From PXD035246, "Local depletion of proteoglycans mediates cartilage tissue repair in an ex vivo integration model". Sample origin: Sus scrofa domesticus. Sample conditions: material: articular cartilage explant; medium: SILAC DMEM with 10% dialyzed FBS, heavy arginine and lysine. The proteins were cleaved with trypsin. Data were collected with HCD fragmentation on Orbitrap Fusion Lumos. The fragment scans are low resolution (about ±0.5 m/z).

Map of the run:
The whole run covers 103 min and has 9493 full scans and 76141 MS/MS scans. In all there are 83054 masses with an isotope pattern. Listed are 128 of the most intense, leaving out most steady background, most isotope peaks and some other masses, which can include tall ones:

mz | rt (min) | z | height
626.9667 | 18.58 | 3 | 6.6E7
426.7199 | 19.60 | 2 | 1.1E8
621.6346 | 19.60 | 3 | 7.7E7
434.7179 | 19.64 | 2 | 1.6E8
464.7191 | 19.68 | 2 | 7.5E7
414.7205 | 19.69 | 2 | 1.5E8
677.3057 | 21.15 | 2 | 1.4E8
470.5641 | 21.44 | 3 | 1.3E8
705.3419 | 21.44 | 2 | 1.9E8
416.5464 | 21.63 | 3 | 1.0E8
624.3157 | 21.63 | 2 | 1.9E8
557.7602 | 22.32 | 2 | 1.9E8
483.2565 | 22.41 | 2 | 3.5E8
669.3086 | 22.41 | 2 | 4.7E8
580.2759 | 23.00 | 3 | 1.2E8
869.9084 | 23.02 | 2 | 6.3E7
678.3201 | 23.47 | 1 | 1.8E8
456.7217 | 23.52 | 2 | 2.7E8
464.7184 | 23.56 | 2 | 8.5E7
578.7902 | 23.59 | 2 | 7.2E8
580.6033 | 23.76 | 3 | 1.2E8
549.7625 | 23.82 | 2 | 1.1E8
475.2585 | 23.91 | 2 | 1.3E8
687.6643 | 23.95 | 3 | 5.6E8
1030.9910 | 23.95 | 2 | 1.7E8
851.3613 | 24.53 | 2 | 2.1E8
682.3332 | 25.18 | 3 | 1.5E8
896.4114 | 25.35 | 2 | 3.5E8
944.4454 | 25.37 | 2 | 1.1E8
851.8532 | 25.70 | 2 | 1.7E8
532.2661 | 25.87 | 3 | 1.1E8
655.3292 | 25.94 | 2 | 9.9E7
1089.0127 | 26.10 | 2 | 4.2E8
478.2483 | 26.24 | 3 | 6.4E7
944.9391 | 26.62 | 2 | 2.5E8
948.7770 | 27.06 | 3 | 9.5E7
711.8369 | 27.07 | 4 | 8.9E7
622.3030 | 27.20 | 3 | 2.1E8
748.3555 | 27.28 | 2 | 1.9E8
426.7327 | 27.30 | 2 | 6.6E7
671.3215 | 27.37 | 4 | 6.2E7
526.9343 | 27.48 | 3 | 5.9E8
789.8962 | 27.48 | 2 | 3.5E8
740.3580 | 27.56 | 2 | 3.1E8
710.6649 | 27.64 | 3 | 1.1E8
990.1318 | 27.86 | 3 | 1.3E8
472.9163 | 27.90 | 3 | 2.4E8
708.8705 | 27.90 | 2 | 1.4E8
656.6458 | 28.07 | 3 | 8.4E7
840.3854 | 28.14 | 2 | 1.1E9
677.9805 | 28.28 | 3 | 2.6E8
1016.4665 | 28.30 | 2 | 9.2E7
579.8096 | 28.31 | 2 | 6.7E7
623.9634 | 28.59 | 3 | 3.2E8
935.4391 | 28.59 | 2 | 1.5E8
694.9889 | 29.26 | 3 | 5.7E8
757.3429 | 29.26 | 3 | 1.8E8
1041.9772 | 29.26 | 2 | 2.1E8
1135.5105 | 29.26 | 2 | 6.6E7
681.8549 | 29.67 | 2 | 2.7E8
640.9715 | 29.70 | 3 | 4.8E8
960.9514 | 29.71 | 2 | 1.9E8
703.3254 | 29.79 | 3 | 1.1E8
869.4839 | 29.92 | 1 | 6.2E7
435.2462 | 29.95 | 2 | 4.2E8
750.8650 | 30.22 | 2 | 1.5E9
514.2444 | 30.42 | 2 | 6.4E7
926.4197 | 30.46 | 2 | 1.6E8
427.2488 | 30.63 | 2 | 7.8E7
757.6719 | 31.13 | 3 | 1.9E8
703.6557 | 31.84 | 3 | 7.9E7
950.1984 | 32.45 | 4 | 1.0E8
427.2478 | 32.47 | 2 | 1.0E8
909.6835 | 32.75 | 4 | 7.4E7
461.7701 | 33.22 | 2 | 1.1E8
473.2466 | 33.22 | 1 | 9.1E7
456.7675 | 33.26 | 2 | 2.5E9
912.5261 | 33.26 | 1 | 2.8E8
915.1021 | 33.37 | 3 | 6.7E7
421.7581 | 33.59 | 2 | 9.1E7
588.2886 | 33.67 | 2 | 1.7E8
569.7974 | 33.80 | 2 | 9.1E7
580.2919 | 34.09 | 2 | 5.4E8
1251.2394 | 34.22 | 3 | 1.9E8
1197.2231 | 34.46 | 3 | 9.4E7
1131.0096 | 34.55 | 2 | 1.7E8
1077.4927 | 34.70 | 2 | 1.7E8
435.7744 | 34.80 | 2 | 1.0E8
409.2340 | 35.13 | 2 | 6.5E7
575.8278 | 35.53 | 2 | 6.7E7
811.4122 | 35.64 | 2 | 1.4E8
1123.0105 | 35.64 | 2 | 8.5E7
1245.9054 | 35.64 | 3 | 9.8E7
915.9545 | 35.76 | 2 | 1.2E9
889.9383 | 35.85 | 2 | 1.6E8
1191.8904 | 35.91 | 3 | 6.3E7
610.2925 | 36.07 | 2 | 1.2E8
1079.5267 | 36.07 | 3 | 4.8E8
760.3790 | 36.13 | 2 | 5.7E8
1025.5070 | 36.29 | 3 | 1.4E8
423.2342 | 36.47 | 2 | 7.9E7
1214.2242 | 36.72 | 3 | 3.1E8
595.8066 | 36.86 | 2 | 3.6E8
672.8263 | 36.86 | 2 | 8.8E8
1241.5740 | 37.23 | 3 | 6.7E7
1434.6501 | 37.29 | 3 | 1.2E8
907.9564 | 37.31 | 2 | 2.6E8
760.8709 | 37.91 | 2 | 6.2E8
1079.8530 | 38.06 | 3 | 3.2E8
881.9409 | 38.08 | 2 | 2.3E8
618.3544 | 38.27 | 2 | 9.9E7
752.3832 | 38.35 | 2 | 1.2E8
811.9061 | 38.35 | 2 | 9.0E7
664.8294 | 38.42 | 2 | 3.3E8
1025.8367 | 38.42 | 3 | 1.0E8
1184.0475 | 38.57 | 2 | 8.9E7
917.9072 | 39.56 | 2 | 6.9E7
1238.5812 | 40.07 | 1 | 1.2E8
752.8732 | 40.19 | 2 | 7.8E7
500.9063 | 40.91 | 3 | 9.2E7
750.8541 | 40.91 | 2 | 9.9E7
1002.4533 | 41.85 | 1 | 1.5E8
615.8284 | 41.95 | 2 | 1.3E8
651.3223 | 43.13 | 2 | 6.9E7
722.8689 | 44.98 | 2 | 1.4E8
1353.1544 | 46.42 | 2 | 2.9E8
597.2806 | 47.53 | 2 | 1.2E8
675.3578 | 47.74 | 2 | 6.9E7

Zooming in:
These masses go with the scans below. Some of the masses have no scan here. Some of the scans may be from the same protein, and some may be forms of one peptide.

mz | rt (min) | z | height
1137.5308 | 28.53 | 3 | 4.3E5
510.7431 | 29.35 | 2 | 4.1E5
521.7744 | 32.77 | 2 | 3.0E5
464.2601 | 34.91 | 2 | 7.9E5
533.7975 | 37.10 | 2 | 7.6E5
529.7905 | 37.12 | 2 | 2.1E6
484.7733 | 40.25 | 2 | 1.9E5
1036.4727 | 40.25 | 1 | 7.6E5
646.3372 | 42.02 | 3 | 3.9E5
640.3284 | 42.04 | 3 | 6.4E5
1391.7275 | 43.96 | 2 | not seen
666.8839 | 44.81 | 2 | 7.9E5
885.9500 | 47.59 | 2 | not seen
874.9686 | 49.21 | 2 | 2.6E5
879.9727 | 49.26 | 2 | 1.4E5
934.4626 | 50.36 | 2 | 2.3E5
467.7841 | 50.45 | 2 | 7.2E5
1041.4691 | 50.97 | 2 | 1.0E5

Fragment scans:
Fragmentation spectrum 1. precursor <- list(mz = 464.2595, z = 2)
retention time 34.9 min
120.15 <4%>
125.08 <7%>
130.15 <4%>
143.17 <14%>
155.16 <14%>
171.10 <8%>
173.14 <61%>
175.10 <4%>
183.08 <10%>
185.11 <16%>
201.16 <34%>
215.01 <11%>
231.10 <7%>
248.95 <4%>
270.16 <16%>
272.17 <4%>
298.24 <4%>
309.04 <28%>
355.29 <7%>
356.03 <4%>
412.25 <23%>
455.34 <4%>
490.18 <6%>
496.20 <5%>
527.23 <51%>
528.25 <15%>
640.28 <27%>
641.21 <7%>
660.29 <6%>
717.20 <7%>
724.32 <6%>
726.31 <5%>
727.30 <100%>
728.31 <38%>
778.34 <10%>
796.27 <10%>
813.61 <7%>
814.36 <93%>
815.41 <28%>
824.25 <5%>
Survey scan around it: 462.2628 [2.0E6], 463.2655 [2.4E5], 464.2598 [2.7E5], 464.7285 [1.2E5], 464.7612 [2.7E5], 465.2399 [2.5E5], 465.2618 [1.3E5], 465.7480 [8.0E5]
Interpretation: LSSLDNLR(+10) (secure, 99%)
Protein: Cytoskeleton-associated protein 4 (A0A480YZR2)
Peak assignments: a2 173.14, b2-H2O 183.08, y1 185.11, b2 201.16, b3-H2O 270.16, y2 298.24, y3 412.25, parent-H2O++ 455.34, y4 527.23, y4 13C 528.25, y5 640.28, y5 13C 641.21, b7-NH3 726.31, y6 727.30, y6 13C 728.31, y7-H2O 796.27, y7 814.36, y7 13C 815.41

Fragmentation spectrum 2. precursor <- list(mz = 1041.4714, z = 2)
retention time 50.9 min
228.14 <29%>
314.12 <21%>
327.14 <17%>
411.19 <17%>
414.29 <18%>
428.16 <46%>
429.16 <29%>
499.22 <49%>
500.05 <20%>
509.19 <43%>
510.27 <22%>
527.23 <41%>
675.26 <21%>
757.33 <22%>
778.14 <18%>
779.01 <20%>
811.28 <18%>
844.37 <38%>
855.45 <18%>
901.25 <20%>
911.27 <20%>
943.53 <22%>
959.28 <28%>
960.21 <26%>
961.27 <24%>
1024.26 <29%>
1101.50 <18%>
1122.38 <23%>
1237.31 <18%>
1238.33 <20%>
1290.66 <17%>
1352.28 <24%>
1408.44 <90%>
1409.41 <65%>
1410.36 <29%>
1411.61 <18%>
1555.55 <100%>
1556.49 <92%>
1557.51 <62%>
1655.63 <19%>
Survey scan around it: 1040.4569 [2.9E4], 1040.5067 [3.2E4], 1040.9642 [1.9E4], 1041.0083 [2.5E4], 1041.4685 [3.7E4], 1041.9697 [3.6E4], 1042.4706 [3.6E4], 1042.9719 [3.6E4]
Interpretation: EALNVFGNDYDTEDGTGVR(+10) (secure, 99%)
Protein: UDP-glucose 4-epimerase (GALE, A0A4X1VTU2)
Peak assignments: b3 314.12, b4-NH3 411.19, b4 428.16, y5 499.22, y5 13C 500.05, b5-H2O 509.19, b5 527.23, y14++ 778.14, y8 844.37, y9 959.28, y10 1122.38, y11 1237.31, b11 1238.33, y13 1408.44, y13 13C 1409.41, y14 1555.55, y14 13C 1556.49

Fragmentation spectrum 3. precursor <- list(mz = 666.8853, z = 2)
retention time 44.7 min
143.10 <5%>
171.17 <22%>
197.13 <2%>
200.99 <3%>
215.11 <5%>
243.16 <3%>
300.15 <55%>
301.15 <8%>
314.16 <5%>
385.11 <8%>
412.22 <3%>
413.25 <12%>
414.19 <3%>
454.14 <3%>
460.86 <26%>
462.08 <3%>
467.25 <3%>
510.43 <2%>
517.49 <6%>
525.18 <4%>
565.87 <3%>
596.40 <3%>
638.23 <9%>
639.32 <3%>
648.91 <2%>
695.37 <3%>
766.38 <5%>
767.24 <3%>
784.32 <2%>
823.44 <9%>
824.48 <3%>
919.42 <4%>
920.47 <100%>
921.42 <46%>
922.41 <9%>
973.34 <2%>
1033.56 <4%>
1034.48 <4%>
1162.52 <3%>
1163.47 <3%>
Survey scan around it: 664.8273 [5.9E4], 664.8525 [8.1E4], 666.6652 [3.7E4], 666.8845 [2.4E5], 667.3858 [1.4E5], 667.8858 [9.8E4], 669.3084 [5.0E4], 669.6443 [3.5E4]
Interpretation: VAELPGAVEALQK(+8) (secure, 99%)
Protein: Cytoskeleton-associated protein 4 (A0A480YZR2)
Peak assignments: a2 143.10, b2 171.17, b3 300.15, a4 385.11, y8++ 412.22, b4 413.25, b4 13C 414.19, y9++ 460.86, y4 467.25, y10++ 517.49, y5 596.40, b7 638.23, b7 13C 639.32, y6 695.37, y7 766.38, y7 13C 767.24, y8 823.44, y8 13C 824.48, b10-H2O 919.42, y9 920.47, y9 13C 921.42, y10 1033.56, y11 1162.52, y11 13C 1163.47

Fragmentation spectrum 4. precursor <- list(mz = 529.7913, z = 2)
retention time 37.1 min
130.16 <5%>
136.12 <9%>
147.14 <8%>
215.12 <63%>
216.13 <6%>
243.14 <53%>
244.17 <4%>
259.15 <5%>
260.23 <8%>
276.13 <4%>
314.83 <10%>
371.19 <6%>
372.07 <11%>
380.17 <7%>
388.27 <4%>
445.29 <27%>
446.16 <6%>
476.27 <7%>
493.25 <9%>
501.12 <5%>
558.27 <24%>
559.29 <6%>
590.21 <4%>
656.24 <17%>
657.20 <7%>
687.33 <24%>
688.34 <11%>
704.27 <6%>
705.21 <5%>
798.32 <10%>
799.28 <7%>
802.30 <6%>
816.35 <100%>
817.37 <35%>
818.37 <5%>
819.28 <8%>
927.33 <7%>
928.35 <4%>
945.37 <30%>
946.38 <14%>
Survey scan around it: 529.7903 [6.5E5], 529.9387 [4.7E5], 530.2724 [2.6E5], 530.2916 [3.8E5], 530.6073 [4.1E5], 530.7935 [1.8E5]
Interpretation: LEEELGQLK (secure, 99%)
Protein: Cytoskeleton-associated protein 4 (A0A480YZR2)
Peak assignments: y1-NH3 130.16, y1 147.14, a2 215.12, b2 243.14, y2 260.23, y3-NH3 371.19, b3 372.07, y3 388.27, y4 445.29, y4 13C 446.16, b4 501.12, y5 558.27, y5 13C 559.29, y6 687.33, y6 13C 688.34, y7-H2O 798.32, y7 816.35, y7 13C 817.37, y8-H2O 927.33, y8 945.37, y8 13C 946.38

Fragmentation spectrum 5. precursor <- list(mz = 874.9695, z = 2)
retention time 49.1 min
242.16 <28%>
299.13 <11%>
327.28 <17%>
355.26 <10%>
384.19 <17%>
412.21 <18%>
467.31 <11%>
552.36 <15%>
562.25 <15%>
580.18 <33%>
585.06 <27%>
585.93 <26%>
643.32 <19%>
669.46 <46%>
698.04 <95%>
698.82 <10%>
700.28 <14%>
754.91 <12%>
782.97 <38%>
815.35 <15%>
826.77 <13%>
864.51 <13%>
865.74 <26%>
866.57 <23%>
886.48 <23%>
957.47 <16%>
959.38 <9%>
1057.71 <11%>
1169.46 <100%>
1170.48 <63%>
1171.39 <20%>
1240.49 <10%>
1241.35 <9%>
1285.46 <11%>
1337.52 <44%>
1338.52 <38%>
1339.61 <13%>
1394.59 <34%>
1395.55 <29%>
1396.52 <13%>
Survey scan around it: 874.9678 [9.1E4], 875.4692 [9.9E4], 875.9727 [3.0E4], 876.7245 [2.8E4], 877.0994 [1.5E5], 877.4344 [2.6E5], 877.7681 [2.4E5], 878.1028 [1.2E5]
Interpretation: LAGLGPAPDAADGGLAGAVR (secure, 99%)
Protein: Cytoskeleton-associated protein 4 (A0A480YZR2)
Peak assignments: b3 242.16, a4 or y3-H2O 327.28, b4 355.26, a5 or y4-H2O 384.19, b5 412.21, a7 552.36, b7-H2O 562.25, b7 580.18, y7 643.32, y15++ 669.46, y16++ 698.04, y8 700.28, y18++ 782.97, y9 815.35, parent-H2O++ 865.74, y10 886.48, y11 957.47, y13 1169.46, y13 13C 1170.48, y14 1240.49, y14 13C 1241.35, y15 1337.52, y15 13C 1338.52, y16 1394.59, y16 13C 1395.55

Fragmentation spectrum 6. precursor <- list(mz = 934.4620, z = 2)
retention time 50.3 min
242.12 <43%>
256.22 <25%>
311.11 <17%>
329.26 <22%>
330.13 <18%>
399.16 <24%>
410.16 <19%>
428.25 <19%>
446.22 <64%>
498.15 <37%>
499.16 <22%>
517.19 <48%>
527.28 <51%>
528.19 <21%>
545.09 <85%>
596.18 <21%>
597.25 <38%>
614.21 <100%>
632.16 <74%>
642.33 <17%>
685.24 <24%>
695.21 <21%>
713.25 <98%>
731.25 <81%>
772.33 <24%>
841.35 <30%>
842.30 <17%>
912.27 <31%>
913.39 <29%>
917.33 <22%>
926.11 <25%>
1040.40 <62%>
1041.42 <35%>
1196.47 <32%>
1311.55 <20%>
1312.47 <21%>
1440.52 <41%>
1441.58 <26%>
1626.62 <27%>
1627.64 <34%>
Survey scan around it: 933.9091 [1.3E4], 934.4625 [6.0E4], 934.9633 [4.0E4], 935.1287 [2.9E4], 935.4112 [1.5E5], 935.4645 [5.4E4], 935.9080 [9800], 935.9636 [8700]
Interpretation: LQSVEDGVQAAQEAWAR(+10) (secure, 98%)
Protein: Cytoskeleton-associated protein 4 (A0A480YZR2)
Peak assignments: b2 242.12, y2 256.22, b3-H2O 311.11, b3 329.26, b4-H2O 410.16, b4 428.25, y5 642.33, y7 841.35, y7 13C 842.30, y8 912.27, parent-NH3++ 926.11, y9 1040.40, y9 13C 1041.42, y11 1196.47, y12 1311.55, y13 1440.52, y13 13C 1441.58, y15 1626.62

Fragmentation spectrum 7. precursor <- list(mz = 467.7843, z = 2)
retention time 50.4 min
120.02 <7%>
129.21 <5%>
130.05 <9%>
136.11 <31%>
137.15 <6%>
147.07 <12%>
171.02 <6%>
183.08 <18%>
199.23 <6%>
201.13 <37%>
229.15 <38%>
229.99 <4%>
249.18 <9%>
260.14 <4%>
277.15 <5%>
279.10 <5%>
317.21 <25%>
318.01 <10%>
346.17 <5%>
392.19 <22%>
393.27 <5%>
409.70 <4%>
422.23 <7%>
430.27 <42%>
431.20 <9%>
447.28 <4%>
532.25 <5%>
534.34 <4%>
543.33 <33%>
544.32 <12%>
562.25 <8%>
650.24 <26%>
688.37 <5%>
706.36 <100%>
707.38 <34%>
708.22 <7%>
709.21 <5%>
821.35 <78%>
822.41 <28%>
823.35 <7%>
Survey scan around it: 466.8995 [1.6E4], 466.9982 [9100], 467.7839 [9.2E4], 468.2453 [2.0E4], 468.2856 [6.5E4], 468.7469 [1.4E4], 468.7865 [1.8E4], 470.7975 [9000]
Interpretation: LDYILGLK (secure, 99%)
Protein: Small ribosomal subunit protein uS4 (RPS9, Q29197)
Peak assignments: y1-NH3 130.05, immonium Y 136.11, y1 147.07, a2 201.13, b2 229.15, y2 260.14, y3 317.21, b3 392.19, b3 13C 393.27, y4 430.27, y4 13C 431.20, y5 543.33, y5 13C 544.32, y6-H2O 688.37, y6 706.36, y6 13C 707.38, y7 821.35, y7 13C 822.41

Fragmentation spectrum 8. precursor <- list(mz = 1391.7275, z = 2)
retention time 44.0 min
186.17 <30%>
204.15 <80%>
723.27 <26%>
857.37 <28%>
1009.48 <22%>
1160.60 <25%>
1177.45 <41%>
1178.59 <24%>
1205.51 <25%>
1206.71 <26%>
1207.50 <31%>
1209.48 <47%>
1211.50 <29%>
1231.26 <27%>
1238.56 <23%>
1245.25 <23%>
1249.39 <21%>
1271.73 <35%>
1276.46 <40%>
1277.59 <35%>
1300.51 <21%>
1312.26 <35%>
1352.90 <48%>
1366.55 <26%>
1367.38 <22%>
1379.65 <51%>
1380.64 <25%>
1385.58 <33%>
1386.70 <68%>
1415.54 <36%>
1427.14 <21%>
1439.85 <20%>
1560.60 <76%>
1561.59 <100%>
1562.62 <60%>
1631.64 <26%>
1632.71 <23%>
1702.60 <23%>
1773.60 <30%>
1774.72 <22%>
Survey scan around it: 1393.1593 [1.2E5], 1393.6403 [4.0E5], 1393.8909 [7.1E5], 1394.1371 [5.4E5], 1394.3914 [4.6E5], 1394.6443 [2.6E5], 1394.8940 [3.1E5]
Interpretation: LASVPSGGAVAVAAAPGSAAPAAGSAPAAAEEK(+8) (probable, 85%)
Protein: Large ribosomal subunit protein P2 (A0A480VEA4)
Peak assignments: y7 723.27, b12 or y11 1009.48, y13 1177.45, y13 13C 1178.59, b15-NH3 1205.51, y29++ 1206.71, y18 1560.60, y19 1631.64, y19 13C 1632.71, y20 1702.60, y21 1773.60, y21 13C 1774.72

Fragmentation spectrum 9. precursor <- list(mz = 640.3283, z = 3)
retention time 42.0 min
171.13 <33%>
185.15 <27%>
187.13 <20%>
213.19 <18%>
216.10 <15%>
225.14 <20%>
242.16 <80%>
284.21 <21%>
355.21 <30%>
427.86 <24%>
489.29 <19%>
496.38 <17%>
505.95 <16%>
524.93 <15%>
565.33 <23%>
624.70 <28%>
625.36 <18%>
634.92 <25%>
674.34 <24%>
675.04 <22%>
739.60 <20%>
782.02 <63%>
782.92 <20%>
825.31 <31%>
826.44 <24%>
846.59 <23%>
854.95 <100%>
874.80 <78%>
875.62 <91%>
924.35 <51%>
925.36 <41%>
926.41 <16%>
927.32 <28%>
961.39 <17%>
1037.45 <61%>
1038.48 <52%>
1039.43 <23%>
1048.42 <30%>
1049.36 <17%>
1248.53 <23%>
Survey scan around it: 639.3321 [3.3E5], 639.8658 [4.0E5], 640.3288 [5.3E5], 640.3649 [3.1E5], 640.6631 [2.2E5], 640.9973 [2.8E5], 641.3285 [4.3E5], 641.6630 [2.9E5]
Interpretation: GLGESQVSLSSDVDELKR (probable, 90%)
Protein: Cytoskeleton-associated protein 4 (A0A480YZR2)
Peak assignments: b2 171.13, y9++ 524.93, y11++ 624.70, y12++ 674.34, y14++ 782.02, y15++ 846.59, y16++ 874.80, y8 961.39, y9 1048.42, y9 13C 1049.36, y11 1248.53

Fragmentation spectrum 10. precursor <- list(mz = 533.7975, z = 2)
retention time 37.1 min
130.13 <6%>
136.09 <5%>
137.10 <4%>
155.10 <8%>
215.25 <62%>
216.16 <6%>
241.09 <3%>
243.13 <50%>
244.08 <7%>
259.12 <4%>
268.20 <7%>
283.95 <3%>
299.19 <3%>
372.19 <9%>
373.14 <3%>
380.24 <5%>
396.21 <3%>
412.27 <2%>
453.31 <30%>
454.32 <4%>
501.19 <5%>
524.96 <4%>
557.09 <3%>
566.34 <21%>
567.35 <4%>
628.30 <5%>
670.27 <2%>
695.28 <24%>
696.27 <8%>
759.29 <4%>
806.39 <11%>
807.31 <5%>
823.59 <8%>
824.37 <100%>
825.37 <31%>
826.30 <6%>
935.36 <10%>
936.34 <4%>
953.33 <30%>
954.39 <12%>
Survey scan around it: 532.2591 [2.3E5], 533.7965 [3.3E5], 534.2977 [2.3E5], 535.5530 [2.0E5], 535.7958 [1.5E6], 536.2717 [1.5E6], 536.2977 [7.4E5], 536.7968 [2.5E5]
Compared with scan 4, the neutral mass is about 8.01 Da heavier. Shared peaks include scan 4's b2, b3 and b4. Shifted by that mass: that scan's y1 to 155.10, y2 to 268.20, y3 to 396.21, y4 to 453.31, y5 to 566.34.
Interpretation: LEEELGQLK(+8) (secure, 99%)
Protein: Cytoskeleton-associated protein 4 (A0A480YZR2)
Peak assignments: y1 155.10, a2 215.25, b2 243.13, y2 268.20, b3 372.19, b3 13C 373.14, y3 396.21, y4 453.31, y4 13C 454.32, b4 501.19, parent-H2O++ 524.96, y5 566.34, y5 13C 567.35, y6 695.28, y6 13C 696.27, y7-H2O 806.39, y7 824.37, y7 13C 825.37, y8 953.33, y8 13C 954.39

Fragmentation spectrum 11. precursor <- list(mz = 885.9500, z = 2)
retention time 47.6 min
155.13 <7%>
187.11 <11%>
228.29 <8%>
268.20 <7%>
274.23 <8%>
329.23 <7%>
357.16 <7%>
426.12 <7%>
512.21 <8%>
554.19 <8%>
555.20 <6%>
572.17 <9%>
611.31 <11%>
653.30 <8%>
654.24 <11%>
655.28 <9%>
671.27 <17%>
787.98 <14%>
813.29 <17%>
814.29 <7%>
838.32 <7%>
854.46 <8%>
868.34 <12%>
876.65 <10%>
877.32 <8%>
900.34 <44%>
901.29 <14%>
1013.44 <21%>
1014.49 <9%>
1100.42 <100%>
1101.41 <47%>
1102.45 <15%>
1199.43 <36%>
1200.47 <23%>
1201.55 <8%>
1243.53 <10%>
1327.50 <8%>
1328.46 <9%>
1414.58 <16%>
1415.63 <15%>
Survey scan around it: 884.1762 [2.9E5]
Against scan 9, this peptide measures about 148.08 Da lighter. Shifted by that mass: that scan's y8 to 813.29 (y7 here), y9 to 900.34 (y8 here), y11 to 1100.42 (y10 here).
Interpretation: GLGESQVSLSSDVDELK(+8) (secure, 99%)
Protein: Cytoskeleton-associated protein 4 (A0A480YZR2)
Peak assignments: y1 155.13, y2 268.20, a4 329.23, b4 357.16, b5-H2O 426.12, y4 512.21, b6-H2O 554.19, b6 572.17, y5 611.31, b7-H2O 653.30, b7-NH3 654.24, b7 671.27, y7 813.29, y7 13C 814.29, b9-NH3 854.46, parent-H2O++ 876.65, y8 900.34, y8 13C 901.29, y9 1013.44, y9 13C 1014.49, y10 1100.42, y10 13C 1101.41, y11 1199.43, y11 13C 1200.47, y12 1327.50, y13 1414.58, y13 13C 1415.63

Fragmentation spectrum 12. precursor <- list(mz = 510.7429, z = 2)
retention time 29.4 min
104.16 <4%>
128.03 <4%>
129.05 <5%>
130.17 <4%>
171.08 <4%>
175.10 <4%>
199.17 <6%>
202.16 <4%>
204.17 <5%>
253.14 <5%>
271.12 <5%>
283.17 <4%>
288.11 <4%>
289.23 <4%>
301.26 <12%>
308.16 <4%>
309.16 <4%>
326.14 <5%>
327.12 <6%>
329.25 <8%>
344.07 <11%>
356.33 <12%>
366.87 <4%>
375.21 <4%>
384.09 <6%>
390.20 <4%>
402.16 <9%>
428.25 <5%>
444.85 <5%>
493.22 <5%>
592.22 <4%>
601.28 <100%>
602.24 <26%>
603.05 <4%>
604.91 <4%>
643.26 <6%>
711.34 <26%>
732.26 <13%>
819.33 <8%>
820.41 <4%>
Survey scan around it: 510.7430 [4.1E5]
Interpretation: GGSSMPESLR (secure, 99%)
Protein: UDP-glucose 4-epimerase (GALE, A0A4X1VTU2)
Peak assignments: y1 175.10, b3 202.16, y2 288.11, y5++ 301.26, y3 375.21, b5-H2O 402.16, y5 601.28, y5 13C 602.24, y6 732.26, y7 819.33, y7 13C 820.41

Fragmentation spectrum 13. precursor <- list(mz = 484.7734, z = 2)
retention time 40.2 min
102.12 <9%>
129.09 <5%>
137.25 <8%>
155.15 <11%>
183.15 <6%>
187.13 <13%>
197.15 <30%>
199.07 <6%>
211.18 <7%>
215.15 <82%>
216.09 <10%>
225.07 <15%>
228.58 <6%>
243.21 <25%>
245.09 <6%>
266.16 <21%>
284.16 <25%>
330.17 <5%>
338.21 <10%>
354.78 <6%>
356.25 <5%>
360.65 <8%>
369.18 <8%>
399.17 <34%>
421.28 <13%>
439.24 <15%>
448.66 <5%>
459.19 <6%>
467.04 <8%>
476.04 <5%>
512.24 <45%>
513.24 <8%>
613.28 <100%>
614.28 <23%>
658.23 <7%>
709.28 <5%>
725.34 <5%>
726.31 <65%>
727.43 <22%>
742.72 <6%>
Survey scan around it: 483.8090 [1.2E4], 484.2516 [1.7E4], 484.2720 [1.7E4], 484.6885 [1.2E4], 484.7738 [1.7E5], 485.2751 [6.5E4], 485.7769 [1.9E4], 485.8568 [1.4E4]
Interpretation: ELLTLDEK(+8) (secure, 99%)
Protein: Small ribosomal subunit protein uS4 (RPS9, Q29197)
Peak assignments: a1 102.12, y1 155.15, a2 215.15, b2-H2O 225.07, b2 243.21, y2-H2O 266.16, y2 284.16, b3-H2O 338.21, b3 356.25, y3 399.17, b4-H2O 439.24, y4 512.24, y4 13C 513.24, y5 613.28, y5 13C 614.28, y6-NH3 709.28, y6 726.31, y6 13C 727.43

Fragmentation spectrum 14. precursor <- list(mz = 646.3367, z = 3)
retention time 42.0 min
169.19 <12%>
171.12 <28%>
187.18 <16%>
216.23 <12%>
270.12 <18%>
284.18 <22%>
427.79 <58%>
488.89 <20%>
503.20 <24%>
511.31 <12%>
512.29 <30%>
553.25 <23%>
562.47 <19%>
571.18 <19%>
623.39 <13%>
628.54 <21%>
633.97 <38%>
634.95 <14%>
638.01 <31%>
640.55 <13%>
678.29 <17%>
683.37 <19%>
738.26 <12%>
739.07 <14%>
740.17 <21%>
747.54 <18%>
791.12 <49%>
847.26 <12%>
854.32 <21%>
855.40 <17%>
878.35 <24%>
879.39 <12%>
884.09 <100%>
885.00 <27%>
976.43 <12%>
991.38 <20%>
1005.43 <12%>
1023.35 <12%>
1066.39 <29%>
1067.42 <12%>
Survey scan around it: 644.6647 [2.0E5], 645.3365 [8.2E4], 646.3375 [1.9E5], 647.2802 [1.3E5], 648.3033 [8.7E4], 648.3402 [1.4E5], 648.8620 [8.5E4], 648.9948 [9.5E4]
Relative to scan 9, this peptide measures about 18.03 Da heavier. The peaks in common include that scan's b2. Shifted by that mass, divided by the ion's charge: that scan's y9 to 1066.39, y11++ to 633.97, y12++ to 683.37, y14++ to 791.12, y16++ to 884.09.
Interpretation: GLGESQVSLSSDVDELK(+8)R(+10) (probable, 90%)
Protein: Cytoskeleton-associated protein 4 (A0A480YZR2)
Peak assignments: b2 171.12, y11++ 633.97, parent-H2O+++ 640.55, y5 678.29, y12++ 683.37, y13++ 747.54, y14++ 791.12, y16++ 884.09, y9 1066.39, y9 13C 1067.42

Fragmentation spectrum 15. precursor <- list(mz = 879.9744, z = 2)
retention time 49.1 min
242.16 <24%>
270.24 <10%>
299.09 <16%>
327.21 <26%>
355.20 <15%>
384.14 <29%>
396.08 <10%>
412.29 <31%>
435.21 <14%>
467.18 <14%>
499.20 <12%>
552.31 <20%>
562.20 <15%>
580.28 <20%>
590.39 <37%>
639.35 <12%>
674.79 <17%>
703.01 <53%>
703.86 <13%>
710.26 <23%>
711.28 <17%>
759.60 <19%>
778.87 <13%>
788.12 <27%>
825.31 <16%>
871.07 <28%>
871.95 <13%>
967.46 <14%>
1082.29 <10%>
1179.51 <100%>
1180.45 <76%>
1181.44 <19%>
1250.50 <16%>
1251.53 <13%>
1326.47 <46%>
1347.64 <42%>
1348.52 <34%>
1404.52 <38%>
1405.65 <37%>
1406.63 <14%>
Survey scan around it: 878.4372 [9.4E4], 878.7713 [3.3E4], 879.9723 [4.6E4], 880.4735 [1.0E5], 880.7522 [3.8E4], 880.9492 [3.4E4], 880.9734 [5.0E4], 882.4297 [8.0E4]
Relative to scan 5, this peptide measures about 10.01 Da heavier. Shared peaks include scan 5's b3 and b7. Shifted by that mass: scan 5's y8 to 710.26, y9 to 825.31, y11 to 967.46, y13 to 1179.51, y14 to 1250.50.
Interpretation: LAGLGPAPDAADGGLAGAVR(+10) (secure, 99%)
Protein: Cytoskeleton-associated protein 4 (A0A480YZR2)
Peak assignments: b3 242.16, a4 327.21, y3 or b4 355.20, a5 384.14, y4 or b5 412.29, a7 552.31, b7-H2O 562.20, b7 580.28, y13++ 590.39, y16++ 703.01, y8 710.26, y17++ 759.60, y18-H2O++ 778.87, y18++ 788.12, y9 825.31, parent-H2O++ 871.07, y11 967.46, y12 1082.29, y13 1179.51, y13 13C 1180.45, y14 1250.50, y14 13C 1251.53, y15 1347.64, y15 13C 1348.52, y16 1404.52, y16 13C 1405.65

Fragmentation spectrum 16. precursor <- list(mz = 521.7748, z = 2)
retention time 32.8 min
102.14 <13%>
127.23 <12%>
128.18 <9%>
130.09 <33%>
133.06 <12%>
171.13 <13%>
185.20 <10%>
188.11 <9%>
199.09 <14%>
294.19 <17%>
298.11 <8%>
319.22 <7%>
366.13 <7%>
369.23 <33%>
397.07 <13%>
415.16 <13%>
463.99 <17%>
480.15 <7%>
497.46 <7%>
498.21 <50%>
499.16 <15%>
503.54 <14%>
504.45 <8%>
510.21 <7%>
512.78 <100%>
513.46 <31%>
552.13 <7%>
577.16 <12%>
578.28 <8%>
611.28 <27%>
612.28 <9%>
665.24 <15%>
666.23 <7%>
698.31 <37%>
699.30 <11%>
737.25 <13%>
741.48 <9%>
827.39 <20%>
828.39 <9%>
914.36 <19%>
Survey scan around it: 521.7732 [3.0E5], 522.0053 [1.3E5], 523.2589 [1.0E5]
Interpretation: QSESLEALR(+10) (secure, 99%)
Protein: Cytoskeleton-associated protein 4 (A0A480YZR2)
Peak assignments: y1 185.20, a2 188.11, b2-NH3 199.09, y2 298.11, y3 369.23, b4-NH3 415.16, y4-H2O 480.15, y4 498.21, y4 13C 499.16, parent-H2O++ 512.78, y5 611.28, y5 13C 612.28, y6 698.31, y6 13C 699.30, y7 827.39, y7 13C 828.39, y8 914.36

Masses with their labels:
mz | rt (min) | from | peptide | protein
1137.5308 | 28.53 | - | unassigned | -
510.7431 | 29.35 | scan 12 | GGSSMPESLR | GALE
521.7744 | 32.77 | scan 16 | QSESLEALR(+10) | Cytoskeleton-associated protein 4 (A0A480YZR2)
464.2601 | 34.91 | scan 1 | LSSLDNLR(+10) | Cytoskeleton-associated protein 4 (A0A480YZR2)
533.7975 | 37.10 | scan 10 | LEEELGQLK(+8) | Cytoskeleton-associated protein 4 (A0A480YZR2)
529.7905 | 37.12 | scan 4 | LEEELGQLK | Cytoskeleton-associated protein 4 (A0A480YZR2)
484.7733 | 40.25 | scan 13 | ELLTLDEK(+8) | RPS9
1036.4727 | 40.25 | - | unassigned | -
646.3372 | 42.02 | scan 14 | GLGESQVSLSSDVDELK(+8)R(+10) | Cytoskeleton-associated protein 4 (A0A480YZR2)
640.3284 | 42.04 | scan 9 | GLGESQVSLSSDVDELKR | Cytoskeleton-associated protein 4 (A0A480YZR2)
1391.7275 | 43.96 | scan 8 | LASVPSGGAVAVAAAPGSAAPAAGSAPAAAEEK(+8) | Large ribosomal subunit protein P2 (A0A480VEA4)
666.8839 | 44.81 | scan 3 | VAELPGAVEALQK(+8) | Cytoskeleton-associated protein 4 (A0A480YZR2)
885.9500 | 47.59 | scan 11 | GLGESQVSLSSDVDELK(+8) | Cytoskeleton-associated protein 4 (A0A480YZR2)
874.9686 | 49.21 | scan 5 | LAGLGPAPDAADGGLAGAVR | Cytoskeleton-associated protein 4 (A0A480YZR2)
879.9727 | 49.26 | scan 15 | LAGLGPAPDAADGGLAGAVR(+10) | Cytoskeleton-associated protein 4 (A0A480YZR2)
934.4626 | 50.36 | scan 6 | LQSVEDGVQAAQEAWAR(+10) | Cytoskeleton-associated protein 4 (A0A480YZR2)
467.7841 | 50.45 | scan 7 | LDYILGLK | RPS9
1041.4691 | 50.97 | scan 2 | EALNVFGNDYDTEDGTGVR(+10) | GALE

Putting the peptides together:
- Scans 1, 3, 4, 5, 6, 9, 10, 11, 14, 15 and 16: 8 peptides of Cytoskeleton-associated protein 4 (A0A480YZR2). These scans cover residues 364-372, 404-429, 446-483, 485-497 and 523-530 of its 592 residues.
- Scans 2 and 12: 2 peptides of UDP-glucose 4-epimerase (GALE, A0A4X1VTU2). These scans cover residues 41-50 and 221-239 of its 348 residues.
- Scans 7 and 13: 2 peptides of Small ribosomal subunit protein uS4 (RPS9, Q29197). These scans cover residues 57-64 and 92-99 of its 130 residues.